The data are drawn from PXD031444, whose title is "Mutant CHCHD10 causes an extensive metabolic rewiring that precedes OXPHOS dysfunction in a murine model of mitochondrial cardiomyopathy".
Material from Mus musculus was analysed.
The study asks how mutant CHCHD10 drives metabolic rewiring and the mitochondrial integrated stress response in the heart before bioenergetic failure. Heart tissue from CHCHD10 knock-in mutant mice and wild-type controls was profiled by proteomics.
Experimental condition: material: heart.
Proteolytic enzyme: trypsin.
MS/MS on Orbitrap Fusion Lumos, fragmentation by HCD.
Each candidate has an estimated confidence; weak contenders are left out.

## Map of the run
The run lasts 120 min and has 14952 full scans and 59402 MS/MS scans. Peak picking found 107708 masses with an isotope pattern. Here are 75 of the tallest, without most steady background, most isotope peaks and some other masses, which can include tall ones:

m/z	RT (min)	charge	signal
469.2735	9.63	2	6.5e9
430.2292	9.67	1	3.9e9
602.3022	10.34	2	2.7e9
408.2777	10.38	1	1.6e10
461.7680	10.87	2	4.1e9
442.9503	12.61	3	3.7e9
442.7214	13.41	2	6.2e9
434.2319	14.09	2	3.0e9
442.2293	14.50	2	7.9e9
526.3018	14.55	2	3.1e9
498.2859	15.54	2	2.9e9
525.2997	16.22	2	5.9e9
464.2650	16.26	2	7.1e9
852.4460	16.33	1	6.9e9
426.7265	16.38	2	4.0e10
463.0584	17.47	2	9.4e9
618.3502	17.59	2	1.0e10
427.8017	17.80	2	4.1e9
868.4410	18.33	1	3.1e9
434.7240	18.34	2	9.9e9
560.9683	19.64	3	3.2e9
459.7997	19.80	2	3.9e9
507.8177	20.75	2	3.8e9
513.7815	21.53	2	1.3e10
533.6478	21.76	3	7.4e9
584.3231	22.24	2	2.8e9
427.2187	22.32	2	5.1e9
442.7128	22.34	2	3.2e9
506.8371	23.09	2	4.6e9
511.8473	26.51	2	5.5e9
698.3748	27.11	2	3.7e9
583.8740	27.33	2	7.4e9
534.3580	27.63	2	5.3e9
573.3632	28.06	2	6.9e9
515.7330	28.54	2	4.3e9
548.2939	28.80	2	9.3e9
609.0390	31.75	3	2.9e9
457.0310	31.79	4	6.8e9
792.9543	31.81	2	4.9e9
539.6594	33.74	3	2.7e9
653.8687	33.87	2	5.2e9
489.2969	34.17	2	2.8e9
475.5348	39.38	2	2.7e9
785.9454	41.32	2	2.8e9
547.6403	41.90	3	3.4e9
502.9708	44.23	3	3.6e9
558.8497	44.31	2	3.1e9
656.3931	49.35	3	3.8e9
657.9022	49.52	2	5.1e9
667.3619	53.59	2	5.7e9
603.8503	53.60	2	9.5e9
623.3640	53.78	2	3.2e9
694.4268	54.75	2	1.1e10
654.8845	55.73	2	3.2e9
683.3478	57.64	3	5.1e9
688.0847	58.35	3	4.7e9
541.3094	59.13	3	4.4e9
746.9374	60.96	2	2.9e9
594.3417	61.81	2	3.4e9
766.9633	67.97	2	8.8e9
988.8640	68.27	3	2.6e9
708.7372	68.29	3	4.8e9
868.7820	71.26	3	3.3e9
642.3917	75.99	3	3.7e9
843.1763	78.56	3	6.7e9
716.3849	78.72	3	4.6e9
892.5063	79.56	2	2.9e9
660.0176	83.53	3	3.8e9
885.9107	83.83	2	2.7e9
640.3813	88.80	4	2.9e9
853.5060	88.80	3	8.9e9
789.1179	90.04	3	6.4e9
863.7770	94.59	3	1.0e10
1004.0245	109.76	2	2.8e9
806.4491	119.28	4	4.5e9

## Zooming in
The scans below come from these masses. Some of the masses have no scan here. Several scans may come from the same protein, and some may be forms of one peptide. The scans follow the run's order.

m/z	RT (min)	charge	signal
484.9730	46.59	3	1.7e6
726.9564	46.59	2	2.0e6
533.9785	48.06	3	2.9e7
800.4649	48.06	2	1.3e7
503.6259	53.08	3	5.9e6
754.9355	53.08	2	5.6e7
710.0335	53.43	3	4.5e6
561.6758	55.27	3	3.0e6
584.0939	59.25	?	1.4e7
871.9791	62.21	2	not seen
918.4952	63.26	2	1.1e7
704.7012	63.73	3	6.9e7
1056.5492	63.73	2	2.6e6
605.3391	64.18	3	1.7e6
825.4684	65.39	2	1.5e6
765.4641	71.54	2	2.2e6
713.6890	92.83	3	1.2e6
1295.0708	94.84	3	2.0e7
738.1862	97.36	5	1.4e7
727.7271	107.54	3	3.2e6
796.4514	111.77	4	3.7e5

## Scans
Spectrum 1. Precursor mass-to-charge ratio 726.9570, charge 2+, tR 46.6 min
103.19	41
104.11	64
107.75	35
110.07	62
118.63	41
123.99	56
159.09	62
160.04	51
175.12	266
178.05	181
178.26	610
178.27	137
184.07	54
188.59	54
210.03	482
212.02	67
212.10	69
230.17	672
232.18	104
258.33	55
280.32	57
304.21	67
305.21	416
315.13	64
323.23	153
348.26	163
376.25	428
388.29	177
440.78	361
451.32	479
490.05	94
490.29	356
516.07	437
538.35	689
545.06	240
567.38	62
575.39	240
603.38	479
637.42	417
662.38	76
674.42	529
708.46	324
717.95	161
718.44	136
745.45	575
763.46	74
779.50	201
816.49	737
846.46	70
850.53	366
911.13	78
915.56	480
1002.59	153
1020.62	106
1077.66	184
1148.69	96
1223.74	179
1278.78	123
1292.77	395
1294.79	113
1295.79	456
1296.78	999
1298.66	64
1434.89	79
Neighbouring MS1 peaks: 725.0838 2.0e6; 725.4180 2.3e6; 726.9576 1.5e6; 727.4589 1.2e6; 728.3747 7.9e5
Possible identities:
1. [+304.2071]-AGGIAAAVSK[+304.2071] (0.99)
Source protein: ADP/ATP translocase 1 (Slc25a4, P48962)
What each peak is: 451.32 -> y1 | 538.35 -> y2 | 637.42 -> y3 | 708.46 -> y4 | 779.50 -> y5 | 850.53 -> y6 | 1077.66 -> y9 | 376.25 -> b1 | 490.29 -> b3 | 603.38 -> b4 | 674.42 -> b5 | 745.45 -> b6 | 816.49 -> b7 | 915.56 -> b8 | 1002.59 -> b9 | 348.26 -> a1 | 575.39 -> a4 | 717.95 -> precursor-H2O++ | 718.44 -> precursor-NH3++ | 305.21 -> intact tag

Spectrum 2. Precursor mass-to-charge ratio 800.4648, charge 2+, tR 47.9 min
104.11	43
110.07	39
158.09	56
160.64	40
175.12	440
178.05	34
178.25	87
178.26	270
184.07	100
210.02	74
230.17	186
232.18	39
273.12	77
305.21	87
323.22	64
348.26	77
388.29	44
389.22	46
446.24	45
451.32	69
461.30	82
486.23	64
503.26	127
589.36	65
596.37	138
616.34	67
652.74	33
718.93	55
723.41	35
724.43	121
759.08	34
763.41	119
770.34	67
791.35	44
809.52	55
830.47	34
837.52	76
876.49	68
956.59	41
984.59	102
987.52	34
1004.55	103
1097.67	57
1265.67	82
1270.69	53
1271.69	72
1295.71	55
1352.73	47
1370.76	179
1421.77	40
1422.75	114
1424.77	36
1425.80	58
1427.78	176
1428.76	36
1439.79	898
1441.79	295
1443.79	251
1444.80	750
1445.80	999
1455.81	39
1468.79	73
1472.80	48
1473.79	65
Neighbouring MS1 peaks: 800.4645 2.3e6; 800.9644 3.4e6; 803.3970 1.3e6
Possible identities:
1. YK[+304.2071]QIFLGGVDR (0.99)
Source protein: ADP/ATP translocase 1 (Slc25a4, P48962)
What each peak is: 175.12 -> y1 | 389.22 -> y3 | 446.24 -> y4 | 503.26 -> y5 | 616.34 -> y6 | 763.41 -> y7 | 876.49 -> y8 | 1004.55 -> y9 | 718.93 -> y10++ | 596.37 -> b2 | 724.43 -> b3 | 837.52 -> b4 | 984.59 -> b5 | 1097.67 -> b6 | 1425.80 -> b10 | 158.09 -> y1-NH3 | 273.12 -> y2-NH3 | 486.23 -> y5-NH3 | 987.52 -> y9-NH3 | 809.52 -> a4 | 956.59 -> a5 | 305.21 -> intact tag

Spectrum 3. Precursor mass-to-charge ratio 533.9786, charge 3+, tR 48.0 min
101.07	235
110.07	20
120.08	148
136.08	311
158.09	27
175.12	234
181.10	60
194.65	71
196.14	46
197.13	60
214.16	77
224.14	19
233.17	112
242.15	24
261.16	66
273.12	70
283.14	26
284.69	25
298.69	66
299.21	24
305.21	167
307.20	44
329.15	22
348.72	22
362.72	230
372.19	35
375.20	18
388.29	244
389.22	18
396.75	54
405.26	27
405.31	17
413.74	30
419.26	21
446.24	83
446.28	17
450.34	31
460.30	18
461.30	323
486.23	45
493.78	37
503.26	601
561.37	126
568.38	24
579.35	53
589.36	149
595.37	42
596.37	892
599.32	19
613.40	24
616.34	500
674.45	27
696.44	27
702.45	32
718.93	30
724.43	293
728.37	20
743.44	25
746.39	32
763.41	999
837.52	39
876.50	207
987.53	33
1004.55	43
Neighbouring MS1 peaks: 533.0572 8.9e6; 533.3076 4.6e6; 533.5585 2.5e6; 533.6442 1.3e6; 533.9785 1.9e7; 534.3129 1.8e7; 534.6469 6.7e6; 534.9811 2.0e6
Same neutral mass as scan 2, in a different charge state and at about the same time. The peaks in common include scan 2's y3, y4, y5, y6, y7, y8, y9 and y10++.
Possible identities:
1. YK[+304.2071]QIFLGGVDR (0.99)
Source protein: ADP/ATP translocase 1 (Slc25a4, P48962)
What each peak is: 175.12 -> y1 | 389.22 -> y3 | 446.24 -> y4 | 503.26 -> y5 | 616.34 -> y6 | 763.41 -> y7 | 876.50 -> y8 | 1004.55 -> y9 | 718.93 -> y10++ | 596.37 -> b2 | 298.69 -> b2++ | 724.43 -> b3 | 362.72 -> b3++ | 837.52 -> b4 | 419.26 -> b4++ | 158.09 -> y1-NH3 | 273.12 -> y2-NH3 | 372.19 -> y3-NH3 | 486.23 -> y5-NH3 | 599.32 -> y6-NH3 | 746.39 -> y7-NH3 | 987.53 -> y9-NH3 | 493.78 -> y9-H2O++ | 579.35 -> b2-NH3 | 568.38 -> a2 | 696.44 -> a3 | 214.16 -> internal-QI-CO | 233.17 -> internal-IF-CO | 242.15 -> internal-QI | 261.16 -> internal-IF | 329.15 -> internal-GGVD | 375.20 -> internal-FLGG | 561.37 -> internal-K[+304.2071]Q | 674.45 -> internal-K[+304.2071]QI | 101.07 -> immonium Q | 120.08 -> immonium F | 136.08 -> immonium Y | 305.21 -> intact tag

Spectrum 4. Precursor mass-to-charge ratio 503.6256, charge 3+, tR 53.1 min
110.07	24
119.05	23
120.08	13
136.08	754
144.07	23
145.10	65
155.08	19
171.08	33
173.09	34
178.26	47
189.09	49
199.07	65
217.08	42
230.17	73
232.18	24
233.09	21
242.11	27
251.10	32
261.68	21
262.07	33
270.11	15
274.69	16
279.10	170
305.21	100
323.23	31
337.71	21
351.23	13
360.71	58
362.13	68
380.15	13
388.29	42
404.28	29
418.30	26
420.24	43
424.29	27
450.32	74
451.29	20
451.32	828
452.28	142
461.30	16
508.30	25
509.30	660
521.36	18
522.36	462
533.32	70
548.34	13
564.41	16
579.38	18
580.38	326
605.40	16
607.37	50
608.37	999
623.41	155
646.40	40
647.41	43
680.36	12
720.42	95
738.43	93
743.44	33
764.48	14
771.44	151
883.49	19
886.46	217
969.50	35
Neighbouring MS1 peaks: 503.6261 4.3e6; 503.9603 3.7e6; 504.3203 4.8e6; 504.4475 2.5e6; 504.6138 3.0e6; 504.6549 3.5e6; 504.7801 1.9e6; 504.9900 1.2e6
Possible identities:
1. [+304.2071]-FGVYDTAK[+304.2071] (0.99)
Source protein: ADP/ATP translocase 1 (Slc25a4, P48962)
What each peak is: 451.32 -> y1 | 522.36 -> y2 | 261.68 -> y2++ | 623.41 -> y3 | 738.43 -> y4 | 452.28 -> b1 | 509.30 -> b2 | 608.37 -> b3 | 771.44 -> b4 | 886.46 -> b5 | 605.40 -> y3-H2O | 720.42 -> y4-H2O | 360.71 -> y4-H2O++ | 883.49 -> y5-H2O | 969.50 -> b6-H2O | 424.29 -> a1 | 580.38 -> a3 | 743.44 -> a4 | 145.10 -> internal-TA-CO | 155.08 -> internal-TA-H2O | 173.09 -> internal-TA | 189.09 -> internal-DT-CO | 199.07 -> internal-DT-H2O | 217.08 -> internal-DT | 251.10 -> internal-YD-CO | 279.10 -> internal-YD | 362.13 -> internal-YDT-H2O | 380.15 -> internal-YDT | 120.08 -> immonium F | 136.08 -> immonium Y | 305.21 -> intact tag

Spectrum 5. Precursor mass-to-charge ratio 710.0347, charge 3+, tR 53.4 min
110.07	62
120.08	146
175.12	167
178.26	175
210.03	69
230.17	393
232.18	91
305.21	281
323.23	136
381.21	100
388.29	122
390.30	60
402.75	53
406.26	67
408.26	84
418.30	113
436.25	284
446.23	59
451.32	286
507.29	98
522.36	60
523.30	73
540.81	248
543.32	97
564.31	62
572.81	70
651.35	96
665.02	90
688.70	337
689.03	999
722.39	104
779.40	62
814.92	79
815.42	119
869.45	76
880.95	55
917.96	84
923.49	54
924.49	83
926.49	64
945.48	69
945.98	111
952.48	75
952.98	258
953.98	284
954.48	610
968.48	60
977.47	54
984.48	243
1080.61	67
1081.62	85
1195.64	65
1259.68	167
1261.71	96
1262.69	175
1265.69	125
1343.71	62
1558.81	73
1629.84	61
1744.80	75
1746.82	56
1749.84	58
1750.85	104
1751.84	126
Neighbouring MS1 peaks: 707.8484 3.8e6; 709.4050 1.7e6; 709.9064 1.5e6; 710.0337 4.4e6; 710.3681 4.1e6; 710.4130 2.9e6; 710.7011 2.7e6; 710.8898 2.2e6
Possible identities:
1. [+304.2071]-MAGSAFDFENM[+15.9949]K[+304.2071]R (0.99)
Source protein: Rab GDP dissociation inhibitor alpha (Gdi1, P50396)
What each peak is: 175.12 -> y1 | 572.81 -> y6++ | 436.25 -> b1 | 507.29 -> b2 | 564.31 -> b3 | 651.35 -> b4 | 722.39 -> b5 | 869.45 -> b6 | 984.48 -> b7 | 1080.61 -> y6-CH4SO | 540.81 -> y6-CH4SO++ | 1195.64 -> y7-CH4SO | 968.48 -> b12-H2O++ | 408.26 -> a1 | 688.70 -> precursor-CH4SO+++ | 120.08 -> immonium F | 305.21 -> intact tag

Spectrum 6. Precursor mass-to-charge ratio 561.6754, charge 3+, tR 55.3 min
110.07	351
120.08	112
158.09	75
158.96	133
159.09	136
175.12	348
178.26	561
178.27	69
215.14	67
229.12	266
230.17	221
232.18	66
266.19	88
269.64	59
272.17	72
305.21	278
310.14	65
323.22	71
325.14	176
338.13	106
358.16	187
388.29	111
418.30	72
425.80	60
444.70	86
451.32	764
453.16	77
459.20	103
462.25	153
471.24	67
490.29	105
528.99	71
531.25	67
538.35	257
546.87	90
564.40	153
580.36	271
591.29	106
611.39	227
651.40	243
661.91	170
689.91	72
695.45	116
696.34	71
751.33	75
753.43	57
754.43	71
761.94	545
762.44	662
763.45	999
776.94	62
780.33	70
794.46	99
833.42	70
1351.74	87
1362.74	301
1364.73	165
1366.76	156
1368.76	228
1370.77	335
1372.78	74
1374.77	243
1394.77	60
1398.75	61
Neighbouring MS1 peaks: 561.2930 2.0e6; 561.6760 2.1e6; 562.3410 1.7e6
Possible identities:
1. [+304.2071]-LK[+304.2071]IEETWR (0.99)
Source protein: Nesprin-1 (Syne1, Q6ZWR6)
What each peak is: 175.12 -> y1 | 462.25 -> y3 | 591.29 -> y4 | 833.42 -> y6 | 418.30 -> b1 | 425.80 -> b2++ | 546.87 -> b4++ | 611.39 -> b5++ | 661.91 -> b6++ | 158.09 -> y1-NH3 | 538.35 -> b4-NH3++ | 159.09 -> immonium W | 305.21 -> intact tag

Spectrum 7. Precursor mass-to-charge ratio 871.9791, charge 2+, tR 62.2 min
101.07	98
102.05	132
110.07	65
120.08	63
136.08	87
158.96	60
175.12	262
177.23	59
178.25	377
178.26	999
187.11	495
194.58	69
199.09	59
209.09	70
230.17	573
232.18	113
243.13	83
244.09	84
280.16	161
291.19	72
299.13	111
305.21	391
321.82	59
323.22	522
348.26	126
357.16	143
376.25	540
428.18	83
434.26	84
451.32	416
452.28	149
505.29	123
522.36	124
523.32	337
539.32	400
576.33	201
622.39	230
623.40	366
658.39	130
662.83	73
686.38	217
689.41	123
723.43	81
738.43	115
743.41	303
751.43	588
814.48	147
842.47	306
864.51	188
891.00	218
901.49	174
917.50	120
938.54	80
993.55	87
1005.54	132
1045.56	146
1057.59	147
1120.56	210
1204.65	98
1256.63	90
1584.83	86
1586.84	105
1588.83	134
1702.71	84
Against scan 4, the neutral mass is about 234.09 Da heavier. Shared peaks include that scan's y1, y2, y3 and y4. Moved by the same mass: that scan's b1 to 686.38 (b3 here), b2 to 743.41 (b4 here), b3 to 842.47 (b5 here), b4 to 1005.54 (b6 here), b5 to 1120.56 (b7 here).
Possible identities:
1. [+304.2071]-AYFGVYDTAK[+304.2071] (0.90)
Source protein: ADP/ATP translocase 1 (Slc25a4, P48962)
What each peak is: 451.32 -> y1 | 522.36 -> y2 | 623.40 -> y3 | 738.43 -> y4 | 901.49 -> y5 | 1057.59 -> y7 | 1204.65 -> y8 | 376.25 -> b1 | 539.32 -> b2 | 686.38 -> b3 | 743.41 -> b4 | 842.47 -> b5 | 1005.54 -> b6 | 1120.56 -> b7 | 348.26 -> a1 | 658.39 -> a3 | 814.48 -> a5 | 120.08 -> immonium F | 136.08 -> immonium Y | 305.21 -> intact tag

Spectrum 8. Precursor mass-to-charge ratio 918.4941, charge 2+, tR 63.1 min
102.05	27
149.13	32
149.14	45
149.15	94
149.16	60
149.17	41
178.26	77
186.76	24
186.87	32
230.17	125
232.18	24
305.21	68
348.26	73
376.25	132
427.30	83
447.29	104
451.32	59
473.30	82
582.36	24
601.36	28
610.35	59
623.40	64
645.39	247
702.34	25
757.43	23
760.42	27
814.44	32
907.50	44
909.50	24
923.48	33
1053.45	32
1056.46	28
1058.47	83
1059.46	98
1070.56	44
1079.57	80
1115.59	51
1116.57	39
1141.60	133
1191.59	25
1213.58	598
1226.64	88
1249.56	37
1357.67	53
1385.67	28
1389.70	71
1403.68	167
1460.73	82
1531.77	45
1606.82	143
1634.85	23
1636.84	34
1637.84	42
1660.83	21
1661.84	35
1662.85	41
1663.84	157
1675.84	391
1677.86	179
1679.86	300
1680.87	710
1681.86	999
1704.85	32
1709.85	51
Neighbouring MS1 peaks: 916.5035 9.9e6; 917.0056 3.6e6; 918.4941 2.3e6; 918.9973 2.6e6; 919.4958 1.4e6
Against scan 7, the neutral mass is about 93.03 Da heavier. The peaks in common include scan 7's b1, y1 and y3. Shifted by that mass: that scan's b7 to 1213.58 (b8 here).
Possible identities:
1. [+304.2071]-AAYFGVYDTAK[+304.2071] plus a sodium ion in place of a proton (+21.982 Da), site not determined (0.90)
Source protein: ADP/ATP translocase 1 (Slc25a4, P48962)
What each peak is: 451.32 -> y1 | 623.40 -> y3 | 760.42 -> y4 | 923.48 -> y5 | 1079.57 -> y7 | 1226.64 -> y8 | 1389.70 -> y9 | 1460.73 -> y10 | 376.25 -> b1 | 447.29 -> b2 | 610.35 -> b3 | 757.43 -> b4 | 814.44 -> b5 | 1213.58 -> b8 | 1385.67 -> b10 | 348.26 -> a1 | 582.36 -> a3 | 1357.67 -> a10 | 909.50 -> precursor-H2O++ | 305.21 -> intact tag

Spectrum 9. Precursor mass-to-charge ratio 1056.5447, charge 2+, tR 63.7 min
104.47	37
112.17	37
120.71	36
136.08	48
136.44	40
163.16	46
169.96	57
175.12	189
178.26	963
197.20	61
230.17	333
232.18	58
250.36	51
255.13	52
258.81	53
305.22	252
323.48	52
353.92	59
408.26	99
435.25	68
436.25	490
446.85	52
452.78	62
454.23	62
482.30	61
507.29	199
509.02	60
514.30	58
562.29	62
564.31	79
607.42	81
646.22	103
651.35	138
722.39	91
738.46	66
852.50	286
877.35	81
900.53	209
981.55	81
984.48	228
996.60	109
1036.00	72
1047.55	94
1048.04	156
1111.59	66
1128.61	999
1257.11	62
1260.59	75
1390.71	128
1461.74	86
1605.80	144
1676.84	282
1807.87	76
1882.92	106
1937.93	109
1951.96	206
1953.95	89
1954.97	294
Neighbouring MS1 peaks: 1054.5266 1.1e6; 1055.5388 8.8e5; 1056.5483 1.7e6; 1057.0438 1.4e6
Against scan 5, the neutral mass is about 16.01 Da lighter. Recurring here: that scan's b1, b2, b3, b4, b5, b7 and y1.
Possible identities:
1. [+304.2071]-MAGSAFDFENMK[+304.2071]R (0.99)
Source protein: Rab GDP dissociation inhibitor alpha (Gdi1, P50396)
What each peak is: 175.12 -> y1 | 607.42 -> y2 | 738.46 -> y3 | 852.50 -> y4 | 981.55 -> y5 | 1128.61 -> y6 | 1390.71 -> y8 | 1461.74 -> y9 | 1605.80 -> y11 | 1676.84 -> y12 | 436.25 -> b1 | 507.29 -> b2 | 564.31 -> b3 | 651.35 -> b4 | 722.39 -> b5 | 984.48 -> b7 | 1260.59 -> b9 | 1111.59 -> y6-NH3 | 408.26 -> a1 | 1047.55 -> precursor-H2O++ | 1048.04 -> precursor-NH3++ | 305.22 -> intact tag

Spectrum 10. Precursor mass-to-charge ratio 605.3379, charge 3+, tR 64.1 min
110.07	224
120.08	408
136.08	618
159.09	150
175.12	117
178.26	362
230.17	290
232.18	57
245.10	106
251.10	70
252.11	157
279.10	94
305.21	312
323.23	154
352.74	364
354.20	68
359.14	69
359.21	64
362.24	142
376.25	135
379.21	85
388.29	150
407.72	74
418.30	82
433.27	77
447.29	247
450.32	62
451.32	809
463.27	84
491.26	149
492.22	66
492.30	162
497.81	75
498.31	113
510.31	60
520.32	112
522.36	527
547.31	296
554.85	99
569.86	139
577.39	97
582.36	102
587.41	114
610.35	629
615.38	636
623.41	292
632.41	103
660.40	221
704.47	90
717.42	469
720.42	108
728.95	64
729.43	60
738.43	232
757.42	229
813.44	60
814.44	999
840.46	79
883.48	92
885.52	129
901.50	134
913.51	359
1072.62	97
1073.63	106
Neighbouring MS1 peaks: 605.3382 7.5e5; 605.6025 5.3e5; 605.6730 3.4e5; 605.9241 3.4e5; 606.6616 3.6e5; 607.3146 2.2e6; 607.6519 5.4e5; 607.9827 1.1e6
Relative to scan 8, this peptide measures about 21.98 Da lighter. Shared peaks include scan 8's b1, b2, b3, b4, b5, y1 and y3. Moved by the same mass: that scan's y4 to 738.43, y5 to 901.50.
Possible identities:
1. [+304.2071]-AAYFGVYDTAK[+304.2071] (0.99)
Source protein: ADP/ATP translocase 1 (Slc25a4, P48962)
What each peak is: 451.32 -> y1 | 522.36 -> y2 | 623.41 -> y3 | 738.43 -> y4 | 901.50 -> y5 | 376.25 -> b1 | 447.29 -> b2 | 610.35 -> b3 | 757.42 -> b4 | 814.44 -> b5 | 913.51 -> b6 | 720.42 -> y4-H2O | 883.48 -> y5-H2O | 582.36 -> a3 | 729.43 -> a4 | 885.52 -> a6 | 251.10 -> internal-YD-CO | 279.10 -> internal-YD | 120.08 -> immonium F | 136.08 -> immonium Y | 305.21 -> intact tag

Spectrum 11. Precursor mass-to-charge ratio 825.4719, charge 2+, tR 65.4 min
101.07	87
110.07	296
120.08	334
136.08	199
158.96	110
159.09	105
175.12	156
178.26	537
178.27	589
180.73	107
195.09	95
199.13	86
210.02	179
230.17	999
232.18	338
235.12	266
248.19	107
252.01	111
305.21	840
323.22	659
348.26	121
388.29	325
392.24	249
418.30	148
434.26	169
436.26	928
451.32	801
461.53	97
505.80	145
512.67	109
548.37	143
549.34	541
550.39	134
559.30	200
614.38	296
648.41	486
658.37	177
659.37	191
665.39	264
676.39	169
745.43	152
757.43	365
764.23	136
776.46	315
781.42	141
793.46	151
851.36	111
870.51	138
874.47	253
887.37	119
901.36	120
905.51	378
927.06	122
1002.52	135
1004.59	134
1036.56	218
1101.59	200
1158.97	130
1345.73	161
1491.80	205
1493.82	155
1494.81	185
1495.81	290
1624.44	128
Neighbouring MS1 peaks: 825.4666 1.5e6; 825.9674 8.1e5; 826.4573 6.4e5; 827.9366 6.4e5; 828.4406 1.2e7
Possible identities:
1. [+304.2071]-MIVQEMYK[+304.2071] (0.90)
Source protein: NCK-interacting protein with SH3 domain (Nckipsd, Q9ESJ4)
What each peak is: 451.32 -> y1 | 614.38 -> y2 | 745.43 -> y3 | 874.47 -> y4 | 1002.52 -> y5 | 1101.59 -> y6 | 436.26 -> b1 | 549.34 -> b2 | 648.41 -> b3 | 776.46 -> b4 | 905.51 -> b5 | 1036.56 -> b6 | 101.07 -> immonium Q | 136.08 -> immonium Y | 305.21 -> intact tag

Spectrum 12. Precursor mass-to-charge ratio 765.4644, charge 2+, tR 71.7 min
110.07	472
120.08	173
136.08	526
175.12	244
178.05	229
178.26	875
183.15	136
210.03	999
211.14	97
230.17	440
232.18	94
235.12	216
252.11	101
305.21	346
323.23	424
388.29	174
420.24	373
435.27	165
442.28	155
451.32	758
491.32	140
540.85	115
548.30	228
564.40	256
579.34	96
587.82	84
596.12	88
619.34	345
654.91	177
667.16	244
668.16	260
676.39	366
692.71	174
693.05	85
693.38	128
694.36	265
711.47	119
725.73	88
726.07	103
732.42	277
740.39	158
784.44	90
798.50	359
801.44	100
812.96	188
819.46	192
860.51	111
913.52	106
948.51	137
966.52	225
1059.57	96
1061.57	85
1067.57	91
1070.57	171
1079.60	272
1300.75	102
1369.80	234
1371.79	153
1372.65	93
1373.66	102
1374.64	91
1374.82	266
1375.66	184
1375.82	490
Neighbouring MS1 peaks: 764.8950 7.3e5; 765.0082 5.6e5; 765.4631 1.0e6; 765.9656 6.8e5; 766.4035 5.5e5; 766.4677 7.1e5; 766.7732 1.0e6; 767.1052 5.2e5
Possible identities:
1. [+304.2071]-DQALSFLK[+304.2071] (0.99)
Source protein: ADP/ATP translocase 1 (Slc25a4, P48962)
What each peak is: 451.32 -> y1 | 564.40 -> y2 | 711.47 -> y3 | 798.50 -> y4 | 420.24 -> b1 | 548.30 -> b2 | 619.34 -> b3 | 732.42 -> b4 | 819.46 -> b5 | 966.52 -> b6 | 1079.60 -> b7 | 801.44 -> b5-H2O | 948.51 -> b6-H2O | 120.08 -> immonium F | 305.21 -> intact tag

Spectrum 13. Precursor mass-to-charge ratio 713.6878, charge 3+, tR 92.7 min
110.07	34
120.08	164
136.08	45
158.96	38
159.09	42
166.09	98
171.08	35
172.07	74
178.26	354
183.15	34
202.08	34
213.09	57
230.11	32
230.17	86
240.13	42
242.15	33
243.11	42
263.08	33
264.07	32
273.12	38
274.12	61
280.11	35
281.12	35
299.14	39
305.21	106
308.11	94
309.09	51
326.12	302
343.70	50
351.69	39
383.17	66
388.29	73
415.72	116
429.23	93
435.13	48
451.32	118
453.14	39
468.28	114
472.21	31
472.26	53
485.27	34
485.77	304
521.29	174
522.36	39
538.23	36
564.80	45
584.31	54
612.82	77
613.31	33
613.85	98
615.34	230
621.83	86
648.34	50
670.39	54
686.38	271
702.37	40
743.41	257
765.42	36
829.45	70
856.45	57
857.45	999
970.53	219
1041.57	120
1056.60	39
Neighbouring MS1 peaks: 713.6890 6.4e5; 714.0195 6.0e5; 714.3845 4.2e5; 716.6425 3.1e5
Possible identities:
1. [+304.2071]-YFAGNLASGGAAGATSLC[+57.0215]F (0.99)
Source protein: ADP/ATP translocase 1 (Slc25a4, P48962) (or a close relative)
What each peak is: 166.09 -> y1 | 326.12 -> y2 | 468.28 -> b1 | 615.34 -> b2 | 686.38 -> b3 | 743.41 -> b4 | 857.45 -> b5 | 970.53 -> b6 | 1041.57 -> b7 | 308.11 -> y2-H2O | 829.45 -> a5 | 172.07 -> internal-GN | 202.08 -> internal-SGG | 230.11 -> internal-GAT | 243.11 -> internal-AGN | 273.12 -> internal-ASGG | 274.12 -> internal-LC[+57.0215] | 120.08 -> immonium F | 136.08 -> immonium Y | 305.21 -> intact tag

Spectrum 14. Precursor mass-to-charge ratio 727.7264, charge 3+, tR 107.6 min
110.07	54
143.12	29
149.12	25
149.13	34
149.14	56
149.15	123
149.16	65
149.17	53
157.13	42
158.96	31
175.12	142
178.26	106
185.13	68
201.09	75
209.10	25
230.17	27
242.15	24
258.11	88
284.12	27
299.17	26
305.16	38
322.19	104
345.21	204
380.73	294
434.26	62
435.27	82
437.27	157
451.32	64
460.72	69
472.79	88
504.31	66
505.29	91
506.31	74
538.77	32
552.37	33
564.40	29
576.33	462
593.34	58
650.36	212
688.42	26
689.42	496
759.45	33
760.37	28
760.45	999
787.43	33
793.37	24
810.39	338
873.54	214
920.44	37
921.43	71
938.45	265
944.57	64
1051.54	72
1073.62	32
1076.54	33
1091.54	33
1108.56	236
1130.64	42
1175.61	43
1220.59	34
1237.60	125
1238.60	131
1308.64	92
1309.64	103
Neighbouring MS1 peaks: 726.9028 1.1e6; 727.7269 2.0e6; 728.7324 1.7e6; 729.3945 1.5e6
Possible identities:
1. [+304.2071]-EAALALAEGLQC[+57.0215]GSALFR (0.99)
Source protein: Deoxyhypusine hydroxylase (Dohh, Q99LN9)
What each peak is: 175.12 -> y1 | 322.19 -> y2 | 435.27 -> y3 | 506.31 -> y4 | 593.34 -> y5 | 650.36 -> y6 | 810.39 -> y7 | 938.45 -> y8 | 1051.54 -> y9 | 1108.56 -> y10 | 1237.60 -> y11 | 1308.64 -> y12 | 434.26 -> b1 | 505.29 -> b2 | 576.33 -> b3 | 689.42 -> b4 | 760.45 -> b5 | 873.54 -> b6 | 944.57 -> b7 | 1073.62 -> b8 | 1130.64 -> b9 | 305.16 -> y2-NH3 | 793.37 -> y7-NH3 | 920.44 -> y8-H2O | 921.43 -> y8-NH3 | 460.72 -> y8-H2O++ | 1091.54 -> y10-NH3 | 157.13 -> internal-AL-CO | 185.13 -> internal-AL | 201.09 -> internal-AE | 242.15 -> internal-LQ | 258.11 -> internal-AEG | 299.17 -> internal-GLQ | 1238.60 -> y11 isotope | 1309.64 -> y12 isotope

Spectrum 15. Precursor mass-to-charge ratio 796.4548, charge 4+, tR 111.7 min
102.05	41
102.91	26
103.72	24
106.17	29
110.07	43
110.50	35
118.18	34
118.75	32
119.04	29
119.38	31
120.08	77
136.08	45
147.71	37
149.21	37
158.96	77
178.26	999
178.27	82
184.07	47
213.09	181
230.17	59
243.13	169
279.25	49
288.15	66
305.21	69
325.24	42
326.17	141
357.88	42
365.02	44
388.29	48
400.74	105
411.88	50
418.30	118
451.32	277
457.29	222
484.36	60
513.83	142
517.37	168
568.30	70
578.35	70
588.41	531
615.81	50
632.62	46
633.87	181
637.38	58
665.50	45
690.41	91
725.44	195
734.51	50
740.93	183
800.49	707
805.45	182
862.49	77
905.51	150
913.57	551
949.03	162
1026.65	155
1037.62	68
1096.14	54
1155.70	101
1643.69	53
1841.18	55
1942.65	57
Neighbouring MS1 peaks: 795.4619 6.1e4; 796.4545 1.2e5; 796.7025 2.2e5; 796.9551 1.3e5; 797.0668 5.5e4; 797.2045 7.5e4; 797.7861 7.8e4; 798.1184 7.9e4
Possible identities:
1. [+304.2071]-LVAPDLLEMSSLETITQQLAHHK[+304.2071] (0.90)
Source protein: Nesprin-1 (Syne1, Q6ZWR6)
What each peak is: 451.32 -> y1 | 725.44 -> y3 | 1037.62 -> y6 | 633.87 -> y8++ | 690.41 -> y9++ | 740.93 -> y10++ | 805.45 -> y11++ | 905.51 -> y13++ | 949.03 -> y14++ | 418.30 -> b1 | 517.37 -> b2 | 588.41 -> b3 | 800.49 -> b5 | 913.57 -> b6 | 1026.65 -> b7 | 1155.70 -> b8 | 213.09 -> internal-PD | 243.13 -> internal-LE | 288.15 -> internal-SSL | 326.17 -> internal-PDL | 568.30 -> internal-PDLLE | 102.05 -> immonium E | 110.07 -> immonium H | 305.21 -> intact tag

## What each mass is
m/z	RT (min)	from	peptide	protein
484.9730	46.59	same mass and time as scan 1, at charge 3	[+304.2071]-AGGIAAAVSK[+304.2071]	Slc25a4
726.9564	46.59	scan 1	[+304.2071]-AGGIAAAVSK[+304.2071]	Slc25a4
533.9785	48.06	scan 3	YK[+304.2071]QIFLGGVDR	Slc25a4
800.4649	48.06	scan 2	YK[+304.2071]QIFLGGVDR	Slc25a4
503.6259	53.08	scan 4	[+304.2071]-FGVYDTAK[+304.2071]	Slc25a4
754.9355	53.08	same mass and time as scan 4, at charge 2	[+304.2071]-FGVYDTAK[+304.2071]	Slc25a4
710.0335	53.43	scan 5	[+304.2071]-MAGSAFDFENM[+15.9949]K[+304.2071]R	Gdi1
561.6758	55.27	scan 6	[+304.2071]-LK[+304.2071]IEETWR	Syne1
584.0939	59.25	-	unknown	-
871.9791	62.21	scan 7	[+304.2071]-AYFGVYDTAK[+304.2071]	Slc25a4
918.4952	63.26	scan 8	[+304.2071]-AAYFGVYDTAK[+304.2071] with a sodium ion in place of a proton (+21.982 Da) (unlocalised)	Slc25a4
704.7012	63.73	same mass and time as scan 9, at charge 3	[+304.2071]-MAGSAFDFENMK[+304.2071]R	Gdi1
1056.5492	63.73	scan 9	[+304.2071]-MAGSAFDFENMK[+304.2071]R	Gdi1
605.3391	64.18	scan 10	[+304.2071]-AAYFGVYDTAK[+304.2071]	Slc25a4
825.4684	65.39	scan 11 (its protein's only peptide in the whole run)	[+304.2071]-MIVQEMYK[+304.2071]	Nckipsd (rests on one peptide)
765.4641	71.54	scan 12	[+304.2071]-DQALSFLK[+304.2071]	Slc25a4
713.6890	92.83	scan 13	[+304.2071]-YFAGNLASGGAAGATSLC[+57.0215]F	Slc25a4 (or a close relative)
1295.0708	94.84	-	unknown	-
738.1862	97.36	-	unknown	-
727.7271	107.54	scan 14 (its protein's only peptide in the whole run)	[+304.2071]-EAALALAEGLQC[+57.0215]GSALFR	Dohh (rests on one peptide)
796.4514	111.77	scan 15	[+304.2071]-LVAPDLLEMSSLETITQQLAHHK[+304.2071]	Syne1

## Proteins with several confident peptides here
- Scans 1, 2, 3, 4, 7, 8, 10, 12 and 13: 7 peptides of ADP/ATP translocase 1 (Slc25a4, P48962). These scans cover residues 3-10, 14-23, 95-105, 112-130 and 189-199 of its 298 residues. 1 of the peptides could also come from a close relative.
- Scans 6 and 15: 2 peptides of Nesprin-1 (Syne1, Q6ZWR6). These scans cover residues 3943-3965 and 7995-8002 of its 8799 residues.